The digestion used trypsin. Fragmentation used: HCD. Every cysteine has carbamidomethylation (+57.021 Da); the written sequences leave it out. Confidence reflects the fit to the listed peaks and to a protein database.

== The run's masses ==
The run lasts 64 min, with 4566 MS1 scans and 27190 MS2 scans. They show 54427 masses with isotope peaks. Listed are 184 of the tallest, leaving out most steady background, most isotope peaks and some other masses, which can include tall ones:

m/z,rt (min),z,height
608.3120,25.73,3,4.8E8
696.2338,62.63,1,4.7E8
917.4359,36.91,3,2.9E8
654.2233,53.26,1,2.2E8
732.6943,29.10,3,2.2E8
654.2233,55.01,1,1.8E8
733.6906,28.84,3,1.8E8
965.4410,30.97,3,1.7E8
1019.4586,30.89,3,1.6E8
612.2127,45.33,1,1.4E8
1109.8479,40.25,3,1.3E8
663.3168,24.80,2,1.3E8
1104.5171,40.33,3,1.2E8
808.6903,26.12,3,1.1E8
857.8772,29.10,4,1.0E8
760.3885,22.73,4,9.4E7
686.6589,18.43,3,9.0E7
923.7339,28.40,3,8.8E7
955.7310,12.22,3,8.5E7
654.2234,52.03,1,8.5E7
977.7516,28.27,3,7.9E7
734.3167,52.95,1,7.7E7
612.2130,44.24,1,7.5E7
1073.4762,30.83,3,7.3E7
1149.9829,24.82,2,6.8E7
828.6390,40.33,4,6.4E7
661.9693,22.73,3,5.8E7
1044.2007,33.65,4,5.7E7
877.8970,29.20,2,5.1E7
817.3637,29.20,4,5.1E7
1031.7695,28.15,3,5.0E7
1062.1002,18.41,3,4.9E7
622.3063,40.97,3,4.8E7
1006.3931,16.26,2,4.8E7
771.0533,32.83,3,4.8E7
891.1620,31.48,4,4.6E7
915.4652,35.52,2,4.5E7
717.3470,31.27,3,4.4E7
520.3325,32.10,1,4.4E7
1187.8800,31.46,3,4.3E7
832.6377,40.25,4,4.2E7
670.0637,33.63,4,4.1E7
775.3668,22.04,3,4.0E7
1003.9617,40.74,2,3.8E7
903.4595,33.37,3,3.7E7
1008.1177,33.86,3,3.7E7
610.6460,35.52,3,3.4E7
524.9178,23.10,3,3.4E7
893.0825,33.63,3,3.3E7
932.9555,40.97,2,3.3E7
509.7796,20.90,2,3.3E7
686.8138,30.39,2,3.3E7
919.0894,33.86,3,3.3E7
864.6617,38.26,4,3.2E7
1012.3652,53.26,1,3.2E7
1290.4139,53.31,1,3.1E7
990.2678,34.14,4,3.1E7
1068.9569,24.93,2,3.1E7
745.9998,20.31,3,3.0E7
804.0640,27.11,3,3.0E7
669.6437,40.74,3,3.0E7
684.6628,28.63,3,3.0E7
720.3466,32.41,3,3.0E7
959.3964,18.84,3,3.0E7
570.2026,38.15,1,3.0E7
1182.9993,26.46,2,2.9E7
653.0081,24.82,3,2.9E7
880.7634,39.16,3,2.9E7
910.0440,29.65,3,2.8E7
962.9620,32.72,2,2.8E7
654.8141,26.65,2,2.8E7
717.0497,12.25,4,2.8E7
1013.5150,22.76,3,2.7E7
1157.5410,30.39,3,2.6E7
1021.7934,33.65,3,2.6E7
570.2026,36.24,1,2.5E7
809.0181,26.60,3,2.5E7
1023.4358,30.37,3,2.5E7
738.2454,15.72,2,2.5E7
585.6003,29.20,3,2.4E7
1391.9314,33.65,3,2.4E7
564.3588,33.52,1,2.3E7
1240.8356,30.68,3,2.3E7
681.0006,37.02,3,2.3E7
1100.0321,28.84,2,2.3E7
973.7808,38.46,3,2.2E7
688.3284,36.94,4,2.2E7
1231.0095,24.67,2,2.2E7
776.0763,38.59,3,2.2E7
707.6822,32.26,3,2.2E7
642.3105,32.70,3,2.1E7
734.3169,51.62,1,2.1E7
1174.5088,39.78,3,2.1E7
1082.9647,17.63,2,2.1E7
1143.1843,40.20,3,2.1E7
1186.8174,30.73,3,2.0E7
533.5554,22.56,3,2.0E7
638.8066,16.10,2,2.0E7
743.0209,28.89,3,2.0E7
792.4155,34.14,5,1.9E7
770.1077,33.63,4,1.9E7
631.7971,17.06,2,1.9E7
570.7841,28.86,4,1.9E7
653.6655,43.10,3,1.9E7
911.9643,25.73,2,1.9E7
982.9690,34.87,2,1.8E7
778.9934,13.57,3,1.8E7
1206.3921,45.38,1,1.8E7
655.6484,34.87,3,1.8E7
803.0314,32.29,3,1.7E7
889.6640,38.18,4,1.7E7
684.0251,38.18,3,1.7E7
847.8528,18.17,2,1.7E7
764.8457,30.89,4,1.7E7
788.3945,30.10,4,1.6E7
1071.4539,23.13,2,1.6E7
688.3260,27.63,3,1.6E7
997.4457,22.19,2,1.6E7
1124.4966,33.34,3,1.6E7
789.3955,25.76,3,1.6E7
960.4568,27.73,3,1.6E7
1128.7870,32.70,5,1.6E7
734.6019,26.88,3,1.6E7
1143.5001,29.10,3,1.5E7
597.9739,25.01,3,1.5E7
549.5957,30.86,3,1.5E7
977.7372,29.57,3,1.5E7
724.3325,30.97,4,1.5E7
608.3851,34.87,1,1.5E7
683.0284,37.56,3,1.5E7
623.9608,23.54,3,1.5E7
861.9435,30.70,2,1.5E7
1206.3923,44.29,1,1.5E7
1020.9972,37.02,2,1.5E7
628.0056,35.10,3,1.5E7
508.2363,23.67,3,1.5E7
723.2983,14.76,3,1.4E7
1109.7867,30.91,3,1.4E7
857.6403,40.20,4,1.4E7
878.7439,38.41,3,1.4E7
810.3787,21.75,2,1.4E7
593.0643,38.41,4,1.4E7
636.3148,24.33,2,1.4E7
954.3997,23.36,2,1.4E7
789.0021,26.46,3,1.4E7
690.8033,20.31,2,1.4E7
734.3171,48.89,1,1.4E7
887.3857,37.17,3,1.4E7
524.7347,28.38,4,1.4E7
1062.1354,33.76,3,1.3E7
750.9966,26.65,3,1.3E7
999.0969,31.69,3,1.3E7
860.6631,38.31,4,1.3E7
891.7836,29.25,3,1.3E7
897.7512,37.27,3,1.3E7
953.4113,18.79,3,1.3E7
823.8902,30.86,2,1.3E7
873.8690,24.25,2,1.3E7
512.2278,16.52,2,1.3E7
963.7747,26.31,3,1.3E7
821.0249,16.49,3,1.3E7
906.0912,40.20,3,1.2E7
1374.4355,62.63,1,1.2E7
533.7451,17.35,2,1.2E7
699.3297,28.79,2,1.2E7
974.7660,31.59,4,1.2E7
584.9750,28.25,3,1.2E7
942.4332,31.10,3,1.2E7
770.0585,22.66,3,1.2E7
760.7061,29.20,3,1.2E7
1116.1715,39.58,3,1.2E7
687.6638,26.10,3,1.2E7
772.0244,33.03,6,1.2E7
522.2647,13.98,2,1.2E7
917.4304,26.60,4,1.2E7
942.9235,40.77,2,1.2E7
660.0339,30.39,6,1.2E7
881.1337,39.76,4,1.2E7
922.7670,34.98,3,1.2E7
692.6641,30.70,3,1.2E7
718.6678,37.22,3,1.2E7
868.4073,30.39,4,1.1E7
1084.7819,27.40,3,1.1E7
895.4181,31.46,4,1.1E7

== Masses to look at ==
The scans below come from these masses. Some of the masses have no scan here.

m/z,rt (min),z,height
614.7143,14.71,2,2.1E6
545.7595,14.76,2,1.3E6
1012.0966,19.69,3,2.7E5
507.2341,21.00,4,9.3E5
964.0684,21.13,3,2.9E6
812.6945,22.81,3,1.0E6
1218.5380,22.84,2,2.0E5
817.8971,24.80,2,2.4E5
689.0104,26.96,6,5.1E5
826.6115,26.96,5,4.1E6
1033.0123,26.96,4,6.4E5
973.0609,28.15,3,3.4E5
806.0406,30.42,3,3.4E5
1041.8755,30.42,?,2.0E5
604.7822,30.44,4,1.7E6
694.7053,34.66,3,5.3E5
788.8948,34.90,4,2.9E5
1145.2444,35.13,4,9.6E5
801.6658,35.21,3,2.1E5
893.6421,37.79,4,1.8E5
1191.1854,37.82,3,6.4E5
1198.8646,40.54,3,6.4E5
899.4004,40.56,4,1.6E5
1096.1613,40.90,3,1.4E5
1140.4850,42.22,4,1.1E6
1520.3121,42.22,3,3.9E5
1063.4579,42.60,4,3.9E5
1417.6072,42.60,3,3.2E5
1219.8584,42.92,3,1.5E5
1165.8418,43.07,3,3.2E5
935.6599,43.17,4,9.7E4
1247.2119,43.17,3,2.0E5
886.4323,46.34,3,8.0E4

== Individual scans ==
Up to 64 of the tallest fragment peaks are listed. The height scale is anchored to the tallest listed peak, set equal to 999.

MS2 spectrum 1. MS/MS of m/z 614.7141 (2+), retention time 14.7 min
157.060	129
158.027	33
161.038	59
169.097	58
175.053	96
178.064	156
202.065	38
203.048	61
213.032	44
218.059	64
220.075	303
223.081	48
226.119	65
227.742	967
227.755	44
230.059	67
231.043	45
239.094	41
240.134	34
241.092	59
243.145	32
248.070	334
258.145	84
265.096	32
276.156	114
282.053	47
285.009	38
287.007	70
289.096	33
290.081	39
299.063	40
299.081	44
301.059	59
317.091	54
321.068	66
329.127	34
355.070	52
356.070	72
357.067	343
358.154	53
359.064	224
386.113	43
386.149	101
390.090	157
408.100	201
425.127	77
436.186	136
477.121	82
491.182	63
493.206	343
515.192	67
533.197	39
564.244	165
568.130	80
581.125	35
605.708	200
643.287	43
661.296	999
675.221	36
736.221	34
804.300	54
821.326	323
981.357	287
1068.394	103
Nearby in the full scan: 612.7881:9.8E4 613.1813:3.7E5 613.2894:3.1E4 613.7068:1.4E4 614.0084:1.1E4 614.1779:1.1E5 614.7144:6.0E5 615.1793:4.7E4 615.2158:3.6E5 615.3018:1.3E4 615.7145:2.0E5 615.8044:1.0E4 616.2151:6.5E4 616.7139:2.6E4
Call: CSCCPAGCEK (prob. 99%)
Matched peaks: 169.097 int. PA, 218.059 int. GC, 220.075 a2, 226.119 int. PAG, 230.059 b2-H2O, 248.070 b2, 258.145 y2-H2O, 276.156 y2, 289.096 int. AGC, 290.081 int. CE, 321.068 int. CC, 329.127 int. CPA, 386.149 int. CPAG, 390.090 b3-H2O, 408.100 b3, 436.186 y3, 491.182 y8²⁺, 493.206 y4, 515.192 int. PAGCE, 564.244 y5, 568.130 b4, 605.708 parent-H2O²⁺, 643.287 y6-H2O, 661.296 y6, 736.221 b6, 804.300 y7-NH3, 821.326 y7, 981.357 y8, 1068.394 y9

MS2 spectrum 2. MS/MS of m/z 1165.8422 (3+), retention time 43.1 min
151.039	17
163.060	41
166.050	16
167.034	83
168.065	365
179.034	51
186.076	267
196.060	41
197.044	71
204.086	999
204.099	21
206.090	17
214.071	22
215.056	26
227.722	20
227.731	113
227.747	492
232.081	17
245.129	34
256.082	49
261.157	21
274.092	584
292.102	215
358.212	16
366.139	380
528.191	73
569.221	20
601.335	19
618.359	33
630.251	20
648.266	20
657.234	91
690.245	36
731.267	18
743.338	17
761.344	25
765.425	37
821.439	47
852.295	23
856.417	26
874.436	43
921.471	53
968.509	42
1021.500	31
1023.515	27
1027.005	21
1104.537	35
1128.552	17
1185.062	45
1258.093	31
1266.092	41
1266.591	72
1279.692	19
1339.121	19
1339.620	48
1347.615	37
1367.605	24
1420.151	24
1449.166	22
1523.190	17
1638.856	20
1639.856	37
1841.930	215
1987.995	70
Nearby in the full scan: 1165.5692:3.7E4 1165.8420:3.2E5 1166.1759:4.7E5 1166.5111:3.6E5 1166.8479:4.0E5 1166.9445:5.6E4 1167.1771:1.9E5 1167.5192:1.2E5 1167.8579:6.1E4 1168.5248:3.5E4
Call: MTQESALIFPFLN[Glycan:HexNAc3Hex5Fuc1NeuAc1]K (prob. 90%)
Matched peaks: 168.065 HexNAc-2H2O, 186.076 HexNAc-H2O, 204.086 HexNAc, 245.129 int. FP, 261.157 y2, 274.092 NeuAc-H2O, 292.102 NeuAc, 358.212 int. IFP, 366.139 HexHexNAc, 528.191 Hex2HexNAc, 601.335 y5-NH3, 618.359 y5, 630.251 b6-H2O, 648.266 b6, 657.234 HexHexNAcNeuAc, 743.338 b7-H2O, 761.344 b7, 765.425 y6, 856.417 b8-H2O, 874.436 b8, 921.471 Y1²⁺, 1021.500 b9, 1185.062 Y4²⁺, 1266.092 Y5²⁺, 1266.591 Y5²⁺+i, 1638.856 Y0, 1639.856 Y0+i, 1841.930 Y1, 1987.995 Y1+Fuc

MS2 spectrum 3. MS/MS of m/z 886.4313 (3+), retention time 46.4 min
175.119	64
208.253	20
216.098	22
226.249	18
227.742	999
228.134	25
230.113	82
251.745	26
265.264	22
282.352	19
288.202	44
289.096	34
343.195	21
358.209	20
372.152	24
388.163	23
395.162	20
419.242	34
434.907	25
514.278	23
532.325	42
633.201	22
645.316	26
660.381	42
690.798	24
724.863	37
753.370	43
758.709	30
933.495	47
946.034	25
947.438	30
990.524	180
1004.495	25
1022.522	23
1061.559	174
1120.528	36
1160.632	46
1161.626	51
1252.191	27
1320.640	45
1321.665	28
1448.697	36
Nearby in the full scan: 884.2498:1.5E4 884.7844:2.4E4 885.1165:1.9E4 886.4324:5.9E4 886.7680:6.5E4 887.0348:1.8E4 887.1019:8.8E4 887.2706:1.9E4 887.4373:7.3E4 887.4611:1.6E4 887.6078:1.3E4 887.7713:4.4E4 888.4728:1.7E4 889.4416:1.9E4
Call: TQLSSQSSQYVQCVAGCLQLMLR (prob. 99%)
Matched peaks: 175.119 y1, 228.134 int. VAG, 230.113 b2, 288.202 y2, 289.096 int. AGC, 343.195 b3, 388.163 int. VQC, 419.242 y3, 532.325 y4, 645.316 b6, 660.381 y5, 724.863 y12²⁺, 933.495 y7, 947.438 b9, 990.524 y8, 1061.559 y9, 1160.632 y10, 1161.626 y10+i, 1320.640 y11, 1448.697 y12

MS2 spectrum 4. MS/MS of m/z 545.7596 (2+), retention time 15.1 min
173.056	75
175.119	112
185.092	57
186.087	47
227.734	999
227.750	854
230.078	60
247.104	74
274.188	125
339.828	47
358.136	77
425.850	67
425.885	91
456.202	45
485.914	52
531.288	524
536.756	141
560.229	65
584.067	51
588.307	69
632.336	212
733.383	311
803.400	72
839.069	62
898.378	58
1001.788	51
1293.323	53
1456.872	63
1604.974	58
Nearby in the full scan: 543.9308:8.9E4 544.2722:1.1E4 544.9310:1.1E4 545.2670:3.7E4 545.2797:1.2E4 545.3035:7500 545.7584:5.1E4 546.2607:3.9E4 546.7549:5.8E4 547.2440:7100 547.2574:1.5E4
Call: DGGQTTPASTR (prob. 99%)
Matched peaks: 173.056 b2, 175.119 y1, 230.078 b3, 358.136 b4, 531.288 y5, 536.756 parent-H2O²⁺, 560.229 b6, 632.336 y6, 733.383 y7

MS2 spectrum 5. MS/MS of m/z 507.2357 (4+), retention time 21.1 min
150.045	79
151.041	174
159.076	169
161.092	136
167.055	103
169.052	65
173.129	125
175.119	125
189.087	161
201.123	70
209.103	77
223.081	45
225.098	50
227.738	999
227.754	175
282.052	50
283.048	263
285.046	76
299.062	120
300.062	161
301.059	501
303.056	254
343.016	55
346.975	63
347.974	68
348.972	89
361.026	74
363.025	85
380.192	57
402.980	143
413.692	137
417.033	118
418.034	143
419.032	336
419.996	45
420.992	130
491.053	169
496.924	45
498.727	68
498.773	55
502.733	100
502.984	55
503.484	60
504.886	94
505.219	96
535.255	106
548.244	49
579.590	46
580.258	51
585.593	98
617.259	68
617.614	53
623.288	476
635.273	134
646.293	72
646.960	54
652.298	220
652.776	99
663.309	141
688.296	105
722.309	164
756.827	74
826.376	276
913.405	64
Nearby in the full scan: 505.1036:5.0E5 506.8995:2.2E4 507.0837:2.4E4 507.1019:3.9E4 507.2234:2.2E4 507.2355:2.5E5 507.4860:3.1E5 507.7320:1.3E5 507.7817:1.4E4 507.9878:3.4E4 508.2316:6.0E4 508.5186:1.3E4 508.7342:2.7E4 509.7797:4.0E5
Call: ASLELHAATASDHSSSGNDR (prob. 99%)
Matched peaks: 159.076 b2, 175.119 y1, 380.192 int. ELH, 502.733 parent-H2O⁴⁺, 502.984 parent-H2O⁴⁺+i, 504.886 y15³⁺, 505.219 y15³⁺+i, 548.244 y5, 585.593 y17³⁺, 617.259 y12²⁺, 623.288 y18³⁺, 635.273 y6, 652.298 y19³⁺, 652.776 y13²⁺, 688.296 y14²⁺, 722.309 y7, 756.827 y15²⁺

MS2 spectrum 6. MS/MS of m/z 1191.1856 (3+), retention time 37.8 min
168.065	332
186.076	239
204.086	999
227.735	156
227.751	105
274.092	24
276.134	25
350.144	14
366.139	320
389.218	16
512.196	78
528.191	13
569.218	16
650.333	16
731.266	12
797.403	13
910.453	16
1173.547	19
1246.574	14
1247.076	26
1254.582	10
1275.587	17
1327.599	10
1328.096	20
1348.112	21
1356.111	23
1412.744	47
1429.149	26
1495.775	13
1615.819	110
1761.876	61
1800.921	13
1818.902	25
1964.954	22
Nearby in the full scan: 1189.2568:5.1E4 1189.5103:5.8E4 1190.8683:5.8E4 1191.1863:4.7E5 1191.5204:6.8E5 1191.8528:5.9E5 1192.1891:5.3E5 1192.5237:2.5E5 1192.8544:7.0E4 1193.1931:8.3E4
Call: FQLLNFSSSELK with an N-glycan of about 2159 Da, composition not settled (prob. 90%)
Matched peaks: 168.065 HexNAc-2H2O, 186.076 HexNAc-H2O, 204.086 HexNAc, 276.134 b2, 366.139 HexHexNAc, 389.218 b3, 512.196 HexHexNAcFuc, 528.191 Hex2HexNAc, 650.333 y6, 797.403 y7, 1412.744 Y0, 1615.819 Y1, 1761.876 Y1+Fuc, 1818.902 Y2, 1964.954 Y2+Fuc

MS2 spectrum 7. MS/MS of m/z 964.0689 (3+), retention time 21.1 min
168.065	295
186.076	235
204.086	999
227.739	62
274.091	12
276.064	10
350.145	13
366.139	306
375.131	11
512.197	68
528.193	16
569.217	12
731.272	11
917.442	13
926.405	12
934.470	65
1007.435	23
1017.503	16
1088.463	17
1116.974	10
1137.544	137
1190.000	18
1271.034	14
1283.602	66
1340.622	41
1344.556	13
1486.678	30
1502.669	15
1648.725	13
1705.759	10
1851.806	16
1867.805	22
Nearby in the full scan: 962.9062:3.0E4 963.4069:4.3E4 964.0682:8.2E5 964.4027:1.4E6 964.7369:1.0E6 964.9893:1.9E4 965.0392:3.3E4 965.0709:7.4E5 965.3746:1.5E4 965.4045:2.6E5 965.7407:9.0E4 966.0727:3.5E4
Call: unknown

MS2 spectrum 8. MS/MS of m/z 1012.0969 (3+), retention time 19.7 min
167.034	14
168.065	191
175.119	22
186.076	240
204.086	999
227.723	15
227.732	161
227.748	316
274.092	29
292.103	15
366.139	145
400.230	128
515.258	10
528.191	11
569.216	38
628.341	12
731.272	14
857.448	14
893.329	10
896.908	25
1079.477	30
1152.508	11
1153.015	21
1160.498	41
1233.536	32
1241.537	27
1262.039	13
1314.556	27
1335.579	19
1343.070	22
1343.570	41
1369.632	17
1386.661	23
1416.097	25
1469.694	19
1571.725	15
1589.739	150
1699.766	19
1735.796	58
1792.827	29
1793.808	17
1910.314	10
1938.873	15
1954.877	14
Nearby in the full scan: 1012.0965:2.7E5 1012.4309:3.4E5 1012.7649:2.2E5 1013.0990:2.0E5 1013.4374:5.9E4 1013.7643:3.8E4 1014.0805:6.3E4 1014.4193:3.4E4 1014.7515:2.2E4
Call: EQSNATQLDGPAR with an N-glycan of about 1648 Da, composition not settled (prob. 90%)
Matched peaks: 168.065 HexNAc-2H2O, 175.119 y1, 186.076 HexNAc-H2O, 204.086 HexNAc, 366.139 HexHexNAc, 400.230 y4, 515.258 y5, 528.191 Hex2HexNAc, 628.341 y6, 857.448 y8, 896.908 Y2²⁺, 1386.661 Y0, 1589.739 Y1, 1735.796 Y1+Fuc, 1792.827 Y2, 1938.873 Y2+Fuc, 1954.877 Y3

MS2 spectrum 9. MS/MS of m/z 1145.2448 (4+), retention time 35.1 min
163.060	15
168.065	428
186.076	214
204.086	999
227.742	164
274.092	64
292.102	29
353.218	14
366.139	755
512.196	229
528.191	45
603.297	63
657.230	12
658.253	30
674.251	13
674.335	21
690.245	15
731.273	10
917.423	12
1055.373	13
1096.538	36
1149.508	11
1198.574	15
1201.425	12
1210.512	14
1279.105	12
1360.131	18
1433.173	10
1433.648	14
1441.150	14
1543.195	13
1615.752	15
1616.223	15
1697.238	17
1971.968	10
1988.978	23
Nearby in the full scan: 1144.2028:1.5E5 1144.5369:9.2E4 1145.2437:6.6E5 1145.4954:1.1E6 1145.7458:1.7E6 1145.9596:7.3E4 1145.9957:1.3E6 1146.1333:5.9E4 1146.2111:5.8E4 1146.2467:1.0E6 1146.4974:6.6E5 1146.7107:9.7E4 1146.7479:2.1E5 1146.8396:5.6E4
Call: EPWNM[Oxidation]KQHEMVDEPTGICPHFPQDFWPEQSMEDSFQK (prob. 35%); alternatively EPWNMKQHEM[Oxidation]VDEPTGICPHFPQDFWPEQSMEDSFQK (prob. 10%); alternatively EPWNMKQHEMVDEPTGICPHFPQDFWPEQSM[Oxidation]EDSFQK (prob. 10%)
The peaks do not settle the modification site.
Matched peaks, assuming the first: 657.230 b5-NH3, 674.251 b5, 1210.512 y10-H2O

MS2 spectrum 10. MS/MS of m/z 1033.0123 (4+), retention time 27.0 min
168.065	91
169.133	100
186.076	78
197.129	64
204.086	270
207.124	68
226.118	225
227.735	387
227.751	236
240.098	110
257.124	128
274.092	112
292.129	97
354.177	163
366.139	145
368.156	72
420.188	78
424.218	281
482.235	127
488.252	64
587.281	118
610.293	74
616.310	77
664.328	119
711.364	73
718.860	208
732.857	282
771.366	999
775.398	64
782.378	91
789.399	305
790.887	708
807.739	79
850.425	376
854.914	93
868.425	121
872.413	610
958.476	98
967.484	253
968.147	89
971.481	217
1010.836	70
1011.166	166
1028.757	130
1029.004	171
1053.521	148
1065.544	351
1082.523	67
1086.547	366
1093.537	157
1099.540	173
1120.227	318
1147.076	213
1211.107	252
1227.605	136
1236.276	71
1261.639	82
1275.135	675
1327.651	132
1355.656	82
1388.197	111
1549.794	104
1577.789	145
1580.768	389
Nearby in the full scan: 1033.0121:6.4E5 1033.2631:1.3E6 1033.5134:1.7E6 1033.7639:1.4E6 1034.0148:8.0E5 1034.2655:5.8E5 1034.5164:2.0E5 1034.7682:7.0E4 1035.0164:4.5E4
Call: RPTEQQQPQPHHIPTSAPVYQQPQQQQVTPSYGGYK (prob. 99%)
Matched peaks: 169.133 int. PV-CO, 197.129 int. PV, 226.118 int. QP, 257.124 int. QQ, 292.129 int. YQ, 354.177 int. QQP, 420.188 int. YQQ, 424.218 y4, 482.235 int. QQQP, 488.252 int. PVYQ, 587.281 y5, 610.293 int. PQQQQ, 616.310 int. PVYQQ, 664.328 b11²⁺, 732.857 b12²⁺, 771.366 y7, 782.378 y14-NH3²⁺, 789.399 b13²⁺, 790.887 y14²⁺, 807.739 b21³⁺, 850.425 b22³⁺, 854.914 y15²⁺, 868.425 b7, 872.413 y8, 958.476 b17-H2O²⁺, 967.484 b17²⁺, 968.147 b25³⁺, 971.481 y9, 1010.836 b26³⁺, 1011.166 b26³⁺+i, 1028.757 parent-NH3⁴⁺, 1029.004 parent-NH3⁴⁺+i, 1053.521 b27³⁺, 1065.544 b19²⁺, 1082.523 y10-NH3, 1086.547 b28³⁺, 1093.537 b9, 1099.540 y10, 1120.227 b29³⁺, 1147.076 b20²⁺, 1211.107 b21²⁺, 1227.605 y11, 1275.135 b22²⁺, 1327.651 b11, 1355.656 y12, 1549.794 a13, 1577.789 b13, 1580.768 y14

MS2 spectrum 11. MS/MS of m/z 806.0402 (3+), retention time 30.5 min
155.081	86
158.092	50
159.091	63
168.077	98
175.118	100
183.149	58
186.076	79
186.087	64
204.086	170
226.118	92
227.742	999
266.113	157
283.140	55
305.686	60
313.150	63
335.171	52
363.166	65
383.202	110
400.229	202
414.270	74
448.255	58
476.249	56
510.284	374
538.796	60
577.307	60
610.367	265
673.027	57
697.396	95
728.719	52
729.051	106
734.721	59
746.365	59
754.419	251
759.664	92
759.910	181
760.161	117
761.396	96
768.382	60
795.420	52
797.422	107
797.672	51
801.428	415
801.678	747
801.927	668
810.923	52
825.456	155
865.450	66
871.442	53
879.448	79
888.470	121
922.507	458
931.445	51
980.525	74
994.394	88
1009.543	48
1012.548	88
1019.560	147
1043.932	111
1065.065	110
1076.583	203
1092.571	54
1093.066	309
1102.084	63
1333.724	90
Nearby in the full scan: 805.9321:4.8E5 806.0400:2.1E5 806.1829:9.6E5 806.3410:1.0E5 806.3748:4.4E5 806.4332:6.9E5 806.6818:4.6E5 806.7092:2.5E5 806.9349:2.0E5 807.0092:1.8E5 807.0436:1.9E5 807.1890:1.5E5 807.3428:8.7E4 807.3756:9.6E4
Call: AGVAAQHSQCFAAWYGHCPGLK (prob. 60%)
Matched peaks: 159.091 immonium W, 414.270 y4, 768.382 y7, 931.445 y8

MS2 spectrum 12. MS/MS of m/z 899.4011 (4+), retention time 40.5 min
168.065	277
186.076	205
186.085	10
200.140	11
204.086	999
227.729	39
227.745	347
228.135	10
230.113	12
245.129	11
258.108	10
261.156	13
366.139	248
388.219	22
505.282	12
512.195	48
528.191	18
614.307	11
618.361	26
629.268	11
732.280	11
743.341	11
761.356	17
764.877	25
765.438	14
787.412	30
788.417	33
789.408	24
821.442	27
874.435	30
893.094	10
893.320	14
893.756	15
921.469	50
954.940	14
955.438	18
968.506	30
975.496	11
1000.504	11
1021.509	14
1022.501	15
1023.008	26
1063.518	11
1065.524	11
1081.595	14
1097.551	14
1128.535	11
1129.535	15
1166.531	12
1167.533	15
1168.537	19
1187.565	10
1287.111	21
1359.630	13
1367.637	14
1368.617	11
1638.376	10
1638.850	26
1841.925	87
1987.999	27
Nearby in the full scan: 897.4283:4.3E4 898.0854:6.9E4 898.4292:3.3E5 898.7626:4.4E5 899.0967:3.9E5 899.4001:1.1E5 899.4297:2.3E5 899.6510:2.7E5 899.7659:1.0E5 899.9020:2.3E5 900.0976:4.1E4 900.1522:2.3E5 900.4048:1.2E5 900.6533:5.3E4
Call: MTQESALIFPFLNK plus an N-glycan near 1956 Da; its composition is open (prob. 90%)
Matched peaks: 168.065 HexNAc-2H2O, 186.076 HexNAc-H2O, 200.140 int. LN-CO, 204.086 HexNAc, 228.135 int. LN, 230.113 int. TQ, 245.129 int. FP, 258.108 int. QE, 261.156 y2, 366.139 HexHexNAc, 505.282 int. IFPF, 512.195 HexHexNAcFuc, 528.191 Hex2HexNAc, 618.361 y5, 743.341 b7-H2O, 761.356 b7, 765.438 y6, 874.435 b8, 921.469 Y1²⁺, 1021.509 b9, 1023.008 Y2²⁺, 1638.850 Y0, 1841.925 Y1, 1987.999 Y1+Fuc

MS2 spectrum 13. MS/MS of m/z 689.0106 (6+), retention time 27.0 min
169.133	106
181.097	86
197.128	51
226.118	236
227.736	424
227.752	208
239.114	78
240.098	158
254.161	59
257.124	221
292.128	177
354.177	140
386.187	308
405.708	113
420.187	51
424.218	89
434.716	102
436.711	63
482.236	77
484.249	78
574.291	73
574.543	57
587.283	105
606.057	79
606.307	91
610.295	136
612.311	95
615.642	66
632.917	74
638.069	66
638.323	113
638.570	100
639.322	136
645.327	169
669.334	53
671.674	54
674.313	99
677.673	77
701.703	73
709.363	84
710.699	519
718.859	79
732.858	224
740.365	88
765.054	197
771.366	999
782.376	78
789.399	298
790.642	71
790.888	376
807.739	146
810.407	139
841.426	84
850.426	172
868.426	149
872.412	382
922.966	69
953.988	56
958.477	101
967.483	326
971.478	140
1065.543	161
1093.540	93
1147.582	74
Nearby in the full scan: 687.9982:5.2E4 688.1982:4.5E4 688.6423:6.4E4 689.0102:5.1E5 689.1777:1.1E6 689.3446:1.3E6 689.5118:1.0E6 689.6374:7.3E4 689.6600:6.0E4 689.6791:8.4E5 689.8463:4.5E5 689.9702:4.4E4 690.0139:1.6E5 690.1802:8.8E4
The same neutral mass as scan 10, at another charge and at about the same time. The peaks in common include that scan's b21³⁺, b22³⁺, y4, y5, y7, y8, y9 and y14²⁺.
Call: RPTEQQQPQPHHIPTSAPVYQQPQQQQVTPSYGGYK (prob. 99%)
Matched peaks: 169.133 int. PV-CO, 197.128 int. PV, 226.118 int. QP, 254.161 b2, 257.124 int. QQ, 292.128 int. YQ, 354.177 int. QQP, 386.187 y7²⁺, 420.187 int. YQQ, 424.218 y4, 434.716 b7²⁺, 436.711 y8²⁺, 482.236 int. QQQP, 484.249 b4, 587.283 y5, 610.295 int. PQQQQ, 612.311 b5, 645.327 b17³⁺, 674.313 y6, 677.673 b18³⁺, 709.363 int. PQQQQV, 710.699 b19³⁺, 732.858 b12²⁺, 740.365 b6, 765.054 b20³⁺, 771.366 y7, 782.376 y14-NH3²⁺, 789.399 b13²⁺, 790.888 y14²⁺, 807.739 b21³⁺, 850.426 b22³⁺, 868.426 b7, 872.412 y8, 922.966 b16-H2O²⁺, 958.477 b17-H2O²⁺, 967.483 b17²⁺, 971.478 y9, 1065.543 b19²⁺, 1093.540 b9

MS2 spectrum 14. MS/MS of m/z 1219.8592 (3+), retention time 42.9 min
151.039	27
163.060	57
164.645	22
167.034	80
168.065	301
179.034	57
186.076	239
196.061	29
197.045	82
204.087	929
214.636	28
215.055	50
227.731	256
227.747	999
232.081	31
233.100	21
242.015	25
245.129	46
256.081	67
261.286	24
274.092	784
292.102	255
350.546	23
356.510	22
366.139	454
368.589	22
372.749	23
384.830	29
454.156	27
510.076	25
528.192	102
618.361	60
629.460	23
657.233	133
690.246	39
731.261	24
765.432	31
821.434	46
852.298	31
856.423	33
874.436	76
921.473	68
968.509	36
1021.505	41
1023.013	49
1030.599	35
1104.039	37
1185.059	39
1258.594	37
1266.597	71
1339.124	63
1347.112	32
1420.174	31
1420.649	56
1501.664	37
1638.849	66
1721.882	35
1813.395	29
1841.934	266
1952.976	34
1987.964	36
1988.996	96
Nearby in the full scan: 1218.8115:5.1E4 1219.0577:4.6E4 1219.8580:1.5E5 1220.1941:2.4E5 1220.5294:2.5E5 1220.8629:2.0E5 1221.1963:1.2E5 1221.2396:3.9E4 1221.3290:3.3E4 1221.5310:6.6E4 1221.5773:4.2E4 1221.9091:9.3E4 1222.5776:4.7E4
Call: MTQESALIFPFLN[Glycan:HexNAc3Hex6Fuc1NeuAc1]K (prob. 90%)
Matched peaks: 168.065 HexNAc-2H2O, 186.076 HexNAc-H2O, 204.087 HexNAc, 245.129 int. FP, 274.092 NeuAc-H2O, 292.102 NeuAc, 366.139 HexHexNAc, 528.192 Hex2HexNAc, 618.361 y5, 657.233 HexHexNAcNeuAc, 765.432 y6, 856.423 b8-H2O, 874.436 b8, 921.473 Y1²⁺, 1021.505 b9, 1023.013 Y2²⁺, 1104.039 Y3²⁺, 1185.059 Y4²⁺, 1638.849 Y0, 1841.934 Y1

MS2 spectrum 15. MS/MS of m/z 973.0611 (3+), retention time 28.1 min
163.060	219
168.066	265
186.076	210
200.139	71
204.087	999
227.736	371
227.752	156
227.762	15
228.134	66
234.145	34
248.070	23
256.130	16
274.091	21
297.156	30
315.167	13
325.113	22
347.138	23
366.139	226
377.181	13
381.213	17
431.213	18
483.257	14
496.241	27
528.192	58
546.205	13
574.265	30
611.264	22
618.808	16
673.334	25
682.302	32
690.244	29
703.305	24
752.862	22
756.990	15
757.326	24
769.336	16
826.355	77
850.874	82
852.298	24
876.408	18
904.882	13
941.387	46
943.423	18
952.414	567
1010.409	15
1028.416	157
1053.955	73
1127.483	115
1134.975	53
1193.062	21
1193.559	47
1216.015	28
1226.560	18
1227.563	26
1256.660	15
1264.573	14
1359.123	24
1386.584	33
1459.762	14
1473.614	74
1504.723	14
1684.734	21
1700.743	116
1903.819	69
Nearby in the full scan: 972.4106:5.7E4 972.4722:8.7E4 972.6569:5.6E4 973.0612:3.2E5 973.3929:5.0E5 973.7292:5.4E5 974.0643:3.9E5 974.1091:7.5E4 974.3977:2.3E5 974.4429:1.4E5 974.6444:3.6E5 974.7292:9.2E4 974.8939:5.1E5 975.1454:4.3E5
Call: NISCVVSDGSADDFSK carrying about 1216 Da of N-glycan of unsettled composition (prob. 90%)
Matched peaks: 168.066 HexNAc-2H2O, 186.076 HexNAc-H2O, 200.139 a2, 204.087 HexNAc, 228.134 b2, 234.145 y2, 248.070 int. SC, 297.156 b3-H2O, 315.167 b3, 347.138 int. SCV, 366.139 HexHexNAc, 381.213 y3, 496.241 y4, 528.192 Hex2HexNAc, 574.265 b5, 611.264 y5, 673.334 b6, 682.302 y6, 756.990 Y3³⁺, 757.326 Y3³⁺+i, 769.336 y7, 826.355 y8, 850.874 Y0²⁺, 941.387 y9, 952.414 Y1²⁺, 1010.409 y10-H2O, 1028.416 y10, 1053.955 Y2²⁺, 1127.483 y11, 1134.975 Y3²⁺, 1216.015 Y4²⁺, 1226.560 y12, 1227.563 y12+i, 1386.584 y13, 1473.614 y14, 1700.743 Y0, 1903.819 Y1

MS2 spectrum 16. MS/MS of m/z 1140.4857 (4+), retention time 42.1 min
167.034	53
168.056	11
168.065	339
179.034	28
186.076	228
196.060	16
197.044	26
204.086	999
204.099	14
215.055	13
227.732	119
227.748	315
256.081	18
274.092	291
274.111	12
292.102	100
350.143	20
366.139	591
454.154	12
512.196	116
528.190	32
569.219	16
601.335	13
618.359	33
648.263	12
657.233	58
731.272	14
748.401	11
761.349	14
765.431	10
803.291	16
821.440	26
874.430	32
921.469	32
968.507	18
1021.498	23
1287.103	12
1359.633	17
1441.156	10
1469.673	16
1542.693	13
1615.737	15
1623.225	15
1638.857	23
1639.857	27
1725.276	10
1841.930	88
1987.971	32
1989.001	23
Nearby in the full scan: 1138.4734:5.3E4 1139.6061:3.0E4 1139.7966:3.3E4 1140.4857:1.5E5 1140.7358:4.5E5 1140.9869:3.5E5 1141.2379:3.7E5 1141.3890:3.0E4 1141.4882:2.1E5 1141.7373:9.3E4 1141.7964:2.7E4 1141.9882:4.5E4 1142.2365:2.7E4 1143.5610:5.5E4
Call: MTQESALIFPFLN[Glycan:HexNAc6Hex6Fuc1NeuAc2]K selected as M+1 (prob. 90%)
Matched peaks: 168.065 HexNAc-2H2O, 186.076 HexNAc-H2O, 204.086 HexNAc, 274.092 NeuAc-H2O, 292.102 NeuAc, 366.139 HexHexNAc, 512.196 HexHexNAcFuc, 528.190 Hex2HexNAc, 601.335 y5-NH3, 618.359 y5, 648.263 b6, 657.233 HexHexNAcNeuAc, 748.401 y6-NH3, 761.349 b7, 765.431 y6, 874.430 b8, 921.469 Y1²⁺, 1021.498 b9, 1638.857 Y0, 1639.857 Y0+i, 1841.930 Y1, 1987.971 Y1+Fuc

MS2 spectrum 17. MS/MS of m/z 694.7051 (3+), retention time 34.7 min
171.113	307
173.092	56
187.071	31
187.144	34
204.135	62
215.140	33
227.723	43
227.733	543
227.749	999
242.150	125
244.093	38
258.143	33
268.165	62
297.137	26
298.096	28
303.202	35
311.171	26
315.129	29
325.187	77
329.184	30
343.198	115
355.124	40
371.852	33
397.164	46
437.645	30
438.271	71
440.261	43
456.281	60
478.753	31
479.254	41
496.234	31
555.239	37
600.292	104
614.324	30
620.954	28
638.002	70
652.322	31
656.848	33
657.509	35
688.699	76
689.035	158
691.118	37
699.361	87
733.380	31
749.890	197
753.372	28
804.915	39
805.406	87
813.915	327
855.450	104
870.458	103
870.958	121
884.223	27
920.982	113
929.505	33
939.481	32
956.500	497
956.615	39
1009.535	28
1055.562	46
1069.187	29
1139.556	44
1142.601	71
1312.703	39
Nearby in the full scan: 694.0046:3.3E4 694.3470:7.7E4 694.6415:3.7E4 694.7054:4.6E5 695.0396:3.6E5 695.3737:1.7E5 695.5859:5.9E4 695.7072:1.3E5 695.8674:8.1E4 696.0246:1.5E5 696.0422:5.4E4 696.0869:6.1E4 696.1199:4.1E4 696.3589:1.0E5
Call: AVATLQGEGLSVTGVVCHVGK (prob. 99%)
Matched peaks: 171.113 b2, 173.092 int. AT, 187.071 int. GE, 187.144 int. TL-CO, 204.135 y2, 215.140 int. TL, 242.150 b3, 244.093 int. GEG, 258.143 int. GLS, 298.096 int. CH, 303.202 y3, 315.129 int. QGE, 325.187 b4-H2O, 343.198 b4, 397.164 int. VCH, 438.271 b5-H2O, 440.261 y4, 456.281 b5, 478.753 y9²⁺, 496.234 int. VVCH, 600.292 y5, 614.324 y18³⁺, 638.002 y19³⁺, 688.699 parent-H2O³⁺, 689.035 parent-NH3³⁺, 699.361 y6, 749.890 y15²⁺, 753.372 b8-NH3, 804.915 y16-H2O²⁺, 805.406 y16-NH3²⁺, 813.915 y16²⁺, 855.450 y8, 870.458 y17²⁺, 870.958 y17²⁺+i, 920.982 y18²⁺, 956.500 y9, 1009.535 b11-H2O, 1055.562 y10, 1142.601 y11, 1312.703 y13

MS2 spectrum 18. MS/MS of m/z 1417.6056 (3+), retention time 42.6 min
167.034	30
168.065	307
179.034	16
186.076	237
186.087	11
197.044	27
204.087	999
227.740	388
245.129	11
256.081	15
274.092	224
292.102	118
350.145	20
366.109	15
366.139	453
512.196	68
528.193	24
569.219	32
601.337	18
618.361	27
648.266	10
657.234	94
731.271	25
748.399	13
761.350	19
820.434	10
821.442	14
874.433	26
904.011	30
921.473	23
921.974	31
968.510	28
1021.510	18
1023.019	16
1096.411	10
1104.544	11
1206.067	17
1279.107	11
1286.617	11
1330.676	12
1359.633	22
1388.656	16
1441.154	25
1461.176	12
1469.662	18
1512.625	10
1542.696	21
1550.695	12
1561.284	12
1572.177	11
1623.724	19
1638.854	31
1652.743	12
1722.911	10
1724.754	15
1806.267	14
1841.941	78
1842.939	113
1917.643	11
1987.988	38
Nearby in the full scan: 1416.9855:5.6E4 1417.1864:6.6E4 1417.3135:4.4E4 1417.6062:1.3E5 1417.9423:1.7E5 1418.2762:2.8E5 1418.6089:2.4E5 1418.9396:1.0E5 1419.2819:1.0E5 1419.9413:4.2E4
Call: MTQESALIFPFLNK carrying about 2612 Da of N-glycan of unsettled composition (prob. 90%)
Matched peaks: 168.065 HexNAc-2H2O, 186.076 HexNAc-H2O, 204.087 HexNAc, 245.129 int. FP, 274.092 NeuAc-H2O, 292.102 NeuAc, 366.139 HexHexNAc, 512.196 HexHexNAcFuc, 528.193 Hex2HexNAc, 601.337 y5-NH3, 618.361 y5, 648.266 b6, 657.234 HexHexNAcNeuAc, 748.399 y6-NH3, 761.350 b7, 874.433 b8, 921.473 Y1²⁺, 921.974 Y1²⁺+i, 1021.510 b9, 1023.019 Y2²⁺, 1638.854 Y0, 1841.941 Y1, 1842.939 Y1+i, 1987.988 Y1+Fuc

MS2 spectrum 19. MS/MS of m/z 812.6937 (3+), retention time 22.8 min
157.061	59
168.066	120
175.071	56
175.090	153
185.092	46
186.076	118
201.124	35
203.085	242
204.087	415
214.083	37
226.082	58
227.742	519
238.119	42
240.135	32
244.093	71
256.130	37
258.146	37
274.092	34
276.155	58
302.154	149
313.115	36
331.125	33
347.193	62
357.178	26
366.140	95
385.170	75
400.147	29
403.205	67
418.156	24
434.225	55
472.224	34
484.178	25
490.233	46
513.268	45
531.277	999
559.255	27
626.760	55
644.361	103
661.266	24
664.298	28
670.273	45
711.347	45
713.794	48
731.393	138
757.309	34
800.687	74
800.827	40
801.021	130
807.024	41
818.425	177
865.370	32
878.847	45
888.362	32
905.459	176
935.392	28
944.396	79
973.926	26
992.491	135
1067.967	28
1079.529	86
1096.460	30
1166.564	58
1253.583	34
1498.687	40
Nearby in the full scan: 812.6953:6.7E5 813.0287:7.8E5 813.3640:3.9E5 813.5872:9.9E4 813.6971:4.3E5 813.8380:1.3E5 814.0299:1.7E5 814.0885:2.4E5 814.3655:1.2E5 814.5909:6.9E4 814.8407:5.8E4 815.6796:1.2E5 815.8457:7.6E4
Call: MAVTSSSGGSSGSSSSSSSSSIPSAEK (prob. 99%)
Matched peaks: 157.061 int. SS-H2O, 175.071 int. SS, 175.090 a2, 185.092 int. PS, 201.124 int. VT, 203.085 b2, 238.119 int. PSA-H2O, 256.130 int. PSA, 258.146 y2-H2O, 276.155 y2, 302.154 b3, 347.193 y3, 385.170 int. PSAE, 403.205 b4, 434.225 y4, 472.224 b5-H2O, 490.233 b5, 513.268 y5-H2O, 531.277 y5, 559.255 b6-H2O, 644.361 y6, 664.298 b7, 731.393 y7, 807.024 parent-NH3³⁺, 818.425 y8, 865.370 b10, 905.459 y9, 973.926 y22²⁺, 992.491 y10, 1067.967 y24²⁺, 1079.529 y11, 1096.460 b13, 1166.564 y12, 1253.583 y13

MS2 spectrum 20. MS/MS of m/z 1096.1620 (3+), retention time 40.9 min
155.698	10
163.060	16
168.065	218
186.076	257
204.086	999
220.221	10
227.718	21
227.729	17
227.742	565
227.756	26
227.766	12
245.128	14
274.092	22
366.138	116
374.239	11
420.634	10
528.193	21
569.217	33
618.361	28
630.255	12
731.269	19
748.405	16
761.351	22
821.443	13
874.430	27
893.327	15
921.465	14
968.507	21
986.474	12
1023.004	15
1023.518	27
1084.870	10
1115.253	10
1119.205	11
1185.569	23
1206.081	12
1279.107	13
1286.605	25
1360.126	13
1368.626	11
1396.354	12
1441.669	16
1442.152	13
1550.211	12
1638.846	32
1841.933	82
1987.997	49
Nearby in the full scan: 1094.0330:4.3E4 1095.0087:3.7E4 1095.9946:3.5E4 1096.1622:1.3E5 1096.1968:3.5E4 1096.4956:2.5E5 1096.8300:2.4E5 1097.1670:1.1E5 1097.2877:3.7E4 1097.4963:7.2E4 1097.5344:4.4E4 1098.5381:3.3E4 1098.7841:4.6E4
Call: MTQESALIFPFLN[Glycan:HexNAc5Hex3Fuc1]K (prob. 90%)
Matched peaks: 168.065 HexNAc-2H2O, 186.076 HexNAc-H2O, 204.086 HexNAc, 245.128 int. FP, 366.138 HexHexNAc, 374.239 y3, 528.193 Hex2HexNAc, 618.361 y5, 630.255 b6-H2O, 748.405 y6-NH3, 761.351 b7, 874.430 b8, 921.465 Y1²⁺, 1023.004 Y2²⁺, 1638.846 Y0, 1841.933 Y1, 1987.997 Y1+Fuc

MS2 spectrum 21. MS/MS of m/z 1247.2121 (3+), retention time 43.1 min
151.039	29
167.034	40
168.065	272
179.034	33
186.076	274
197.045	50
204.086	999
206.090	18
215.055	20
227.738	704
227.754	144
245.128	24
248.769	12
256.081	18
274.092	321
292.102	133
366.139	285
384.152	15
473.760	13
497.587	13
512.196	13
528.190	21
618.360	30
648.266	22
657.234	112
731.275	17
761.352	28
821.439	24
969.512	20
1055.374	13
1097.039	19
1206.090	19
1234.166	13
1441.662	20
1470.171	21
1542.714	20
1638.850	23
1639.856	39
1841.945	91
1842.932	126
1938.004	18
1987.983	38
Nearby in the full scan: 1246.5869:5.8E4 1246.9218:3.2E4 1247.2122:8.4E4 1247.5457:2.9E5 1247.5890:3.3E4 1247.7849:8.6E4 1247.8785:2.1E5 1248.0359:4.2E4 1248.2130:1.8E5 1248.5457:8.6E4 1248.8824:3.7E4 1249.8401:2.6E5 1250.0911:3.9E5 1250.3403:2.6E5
Call: MTQESALIFPFLN[Glycan:HexNAc5Hex4Fuc1NeuAc1]K (prob. 90%)
Matched peaks: 168.065 HexNAc-2H2O, 186.076 HexNAc-H2O, 204.086 HexNAc, 245.128 int. FP, 274.092 NeuAc-H2O, 292.102 NeuAc, 366.139 HexHexNAc, 512.196 HexHexNAcFuc, 528.190 Hex2HexNAc, 618.360 y5, 648.266 b6, 657.234 HexHexNAcNeuAc, 761.352 b7, 1638.850 Y0, 1639.856 Y0+i, 1841.945 Y1, 1987.983 Y1+Fuc

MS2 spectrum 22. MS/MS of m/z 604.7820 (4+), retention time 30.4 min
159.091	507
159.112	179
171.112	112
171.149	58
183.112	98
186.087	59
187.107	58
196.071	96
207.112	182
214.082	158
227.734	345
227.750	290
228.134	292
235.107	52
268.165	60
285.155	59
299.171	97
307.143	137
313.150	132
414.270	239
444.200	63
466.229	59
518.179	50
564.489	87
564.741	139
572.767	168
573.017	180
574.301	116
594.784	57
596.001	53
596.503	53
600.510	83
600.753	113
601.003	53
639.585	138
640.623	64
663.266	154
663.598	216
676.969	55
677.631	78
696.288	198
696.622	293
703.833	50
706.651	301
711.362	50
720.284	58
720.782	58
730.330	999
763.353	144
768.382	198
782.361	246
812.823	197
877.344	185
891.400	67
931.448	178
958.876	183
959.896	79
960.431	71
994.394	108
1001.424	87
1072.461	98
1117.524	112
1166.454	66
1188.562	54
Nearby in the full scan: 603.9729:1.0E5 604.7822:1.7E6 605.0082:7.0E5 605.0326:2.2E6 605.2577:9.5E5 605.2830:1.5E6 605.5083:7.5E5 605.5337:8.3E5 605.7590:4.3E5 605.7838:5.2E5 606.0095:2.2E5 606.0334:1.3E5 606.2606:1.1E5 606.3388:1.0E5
Call: AGVAAQHSQCFAAWYGHCPGLK (prob. 99%)
Matched peaks: 159.091 immonium W, 159.112 y3²⁺, 171.112 int. VA, 228.134 b3, 268.165 int. PGL, 299.171 b4, 414.270 y4, 466.229 y8²⁺, 518.179 int. YGHC, 572.767 y20⁴⁺, 573.017 y20⁴⁺+i, 574.301 y5, 594.784 y10²⁺, 703.833 y12²⁺, 706.651 y18³⁺, 711.362 y6, 730.330 y19³⁺, 763.353 y20³⁺, 768.382 y7, 782.361 y21³⁺, 891.400 y15²⁺, 931.448 y8, 1117.524 y9, 1188.562 y10

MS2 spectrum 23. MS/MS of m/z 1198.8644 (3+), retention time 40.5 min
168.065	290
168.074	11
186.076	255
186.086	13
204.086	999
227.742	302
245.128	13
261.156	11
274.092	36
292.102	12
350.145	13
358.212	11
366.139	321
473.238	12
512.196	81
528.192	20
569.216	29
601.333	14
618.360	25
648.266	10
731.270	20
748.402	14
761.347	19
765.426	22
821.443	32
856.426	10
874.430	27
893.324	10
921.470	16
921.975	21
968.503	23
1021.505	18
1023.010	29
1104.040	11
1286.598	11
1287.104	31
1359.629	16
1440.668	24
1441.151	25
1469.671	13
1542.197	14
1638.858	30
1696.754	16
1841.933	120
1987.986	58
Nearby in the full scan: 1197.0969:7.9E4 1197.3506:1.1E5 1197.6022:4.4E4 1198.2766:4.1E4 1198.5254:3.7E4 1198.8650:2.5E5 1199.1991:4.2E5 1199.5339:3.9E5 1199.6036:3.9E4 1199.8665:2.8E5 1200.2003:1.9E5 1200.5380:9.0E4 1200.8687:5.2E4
Call: MTQESALIFPFLNK, glycosylated (about 1956 Da of glycan, composition uncertain) (prob. 90%)
Matched peaks: 168.065 HexNAc-2H2O, 186.076 HexNAc-H2O, 204.086 HexNAc, 245.128 int. FP, 261.156 y2, 358.212 int. IFP, 366.139 HexHexNAc, 512.196 HexHexNAcFuc, 528.192 Hex2HexNAc, 601.333 y5-NH3, 618.360 y5, 648.266 b6, 748.402 y6-NH3, 761.347 b7, 765.426 y6, 856.426 b8-H2O, 874.430 b8, 921.470 Y1²⁺, 921.975 Y1²⁺+i, 1021.505 b9, 1023.010 Y2²⁺, 1104.040 Y3²⁺, 1638.858 Y0, 1841.933 Y1, 1987.986 Y1+Fuc

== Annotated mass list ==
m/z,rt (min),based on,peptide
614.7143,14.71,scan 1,CSCCPAGCEK
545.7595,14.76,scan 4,DGGQTTPASTR
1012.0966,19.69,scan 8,"EQSNATQLDGPAR, glycosylated (about 1648 Da of glycan, composition uncertain)"
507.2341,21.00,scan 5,ASLELHAATASDHSSSGNDR
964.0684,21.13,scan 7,unlabelled
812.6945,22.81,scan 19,MAVTSSSGGSSGSSSSSSSSSIPSAEK
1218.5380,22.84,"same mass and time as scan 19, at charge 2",MAVTSSSGGSSGSSSSSSSSSIPSAEK
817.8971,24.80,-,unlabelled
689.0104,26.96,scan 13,RPTEQQQPQPHHIPTSAPVYQQPQQQQVTPSYGGYK
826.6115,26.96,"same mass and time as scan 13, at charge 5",RPTEQQQPQPHHIPTSAPVYQQPQQQQVTPSYGGYK
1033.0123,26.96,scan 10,RPTEQQQPQPHHIPTSAPVYQQPQQQQVTPSYGGYK
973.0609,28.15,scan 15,NISCVVSDGSADDFSK carrying about 1216 Da of N-glycan of unsettled composition
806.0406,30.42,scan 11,AGVAAQHSQCFAAWYGHCPGLK (uncertain)
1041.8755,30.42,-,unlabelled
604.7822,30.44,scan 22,AGVAAQHSQCFAAWYGHCPGLK
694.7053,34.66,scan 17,AVATLQGEGLSVTGVVCHVGK
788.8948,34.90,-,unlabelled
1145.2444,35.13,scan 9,EPWNM[Oxidation]KQHEMVDEPTGICPHFPQDFWPEQSMEDSFQK (only a guess)
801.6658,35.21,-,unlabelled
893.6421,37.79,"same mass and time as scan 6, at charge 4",FQLLNFSSSELK carrying about 2159 Da of N-glycan of unsettled composition
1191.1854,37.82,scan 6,"FQLLNFSSSELK, glycosylated (about 2159 Da of glycan, composition uncertain)"
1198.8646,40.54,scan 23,"MTQESALIFPFLNK with an N-glycan of about 1956 Da, composition not settled"
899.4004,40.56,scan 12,"MTQESALIFPFLNK with an N-glycan of about 1956 Da, composition not settled"
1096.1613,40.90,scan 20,MTQESALIFPFLN[Glycan:HexNAc5Hex3Fuc1]K
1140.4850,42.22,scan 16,MTQESALIFPFLN[Glycan:HexNAc6Hex6Fuc1NeuAc2]K selected as M+1
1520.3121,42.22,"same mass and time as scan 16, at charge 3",MTQESALIFPFLN[Glycan:HexNAc6Hex6Fuc1NeuAc2]K selected as M+1
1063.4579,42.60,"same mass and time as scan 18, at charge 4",MTQESALIFPFLNK plus an N-glycan near 2612 Da; its composition is open
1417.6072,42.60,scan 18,"MTQESALIFPFLNK with an N-glycan of about 2612 Da, composition not settled"
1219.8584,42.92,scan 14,MTQESALIFPFLN[Glycan:HexNAc3Hex6Fuc1NeuAc1]K
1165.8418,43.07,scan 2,MTQESALIFPFLN[Glycan:HexNAc3Hex5Fuc1NeuAc1]K
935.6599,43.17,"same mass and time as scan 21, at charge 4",MTQESALIFPFLN[Glycan:HexNAc5Hex4Fuc1NeuAc1]K
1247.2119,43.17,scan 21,MTQESALIFPFLN[Glycan:HexNAc5Hex4Fuc1NeuAc1]K
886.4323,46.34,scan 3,TQLSSQSSQYVQCVAGCLQLMLR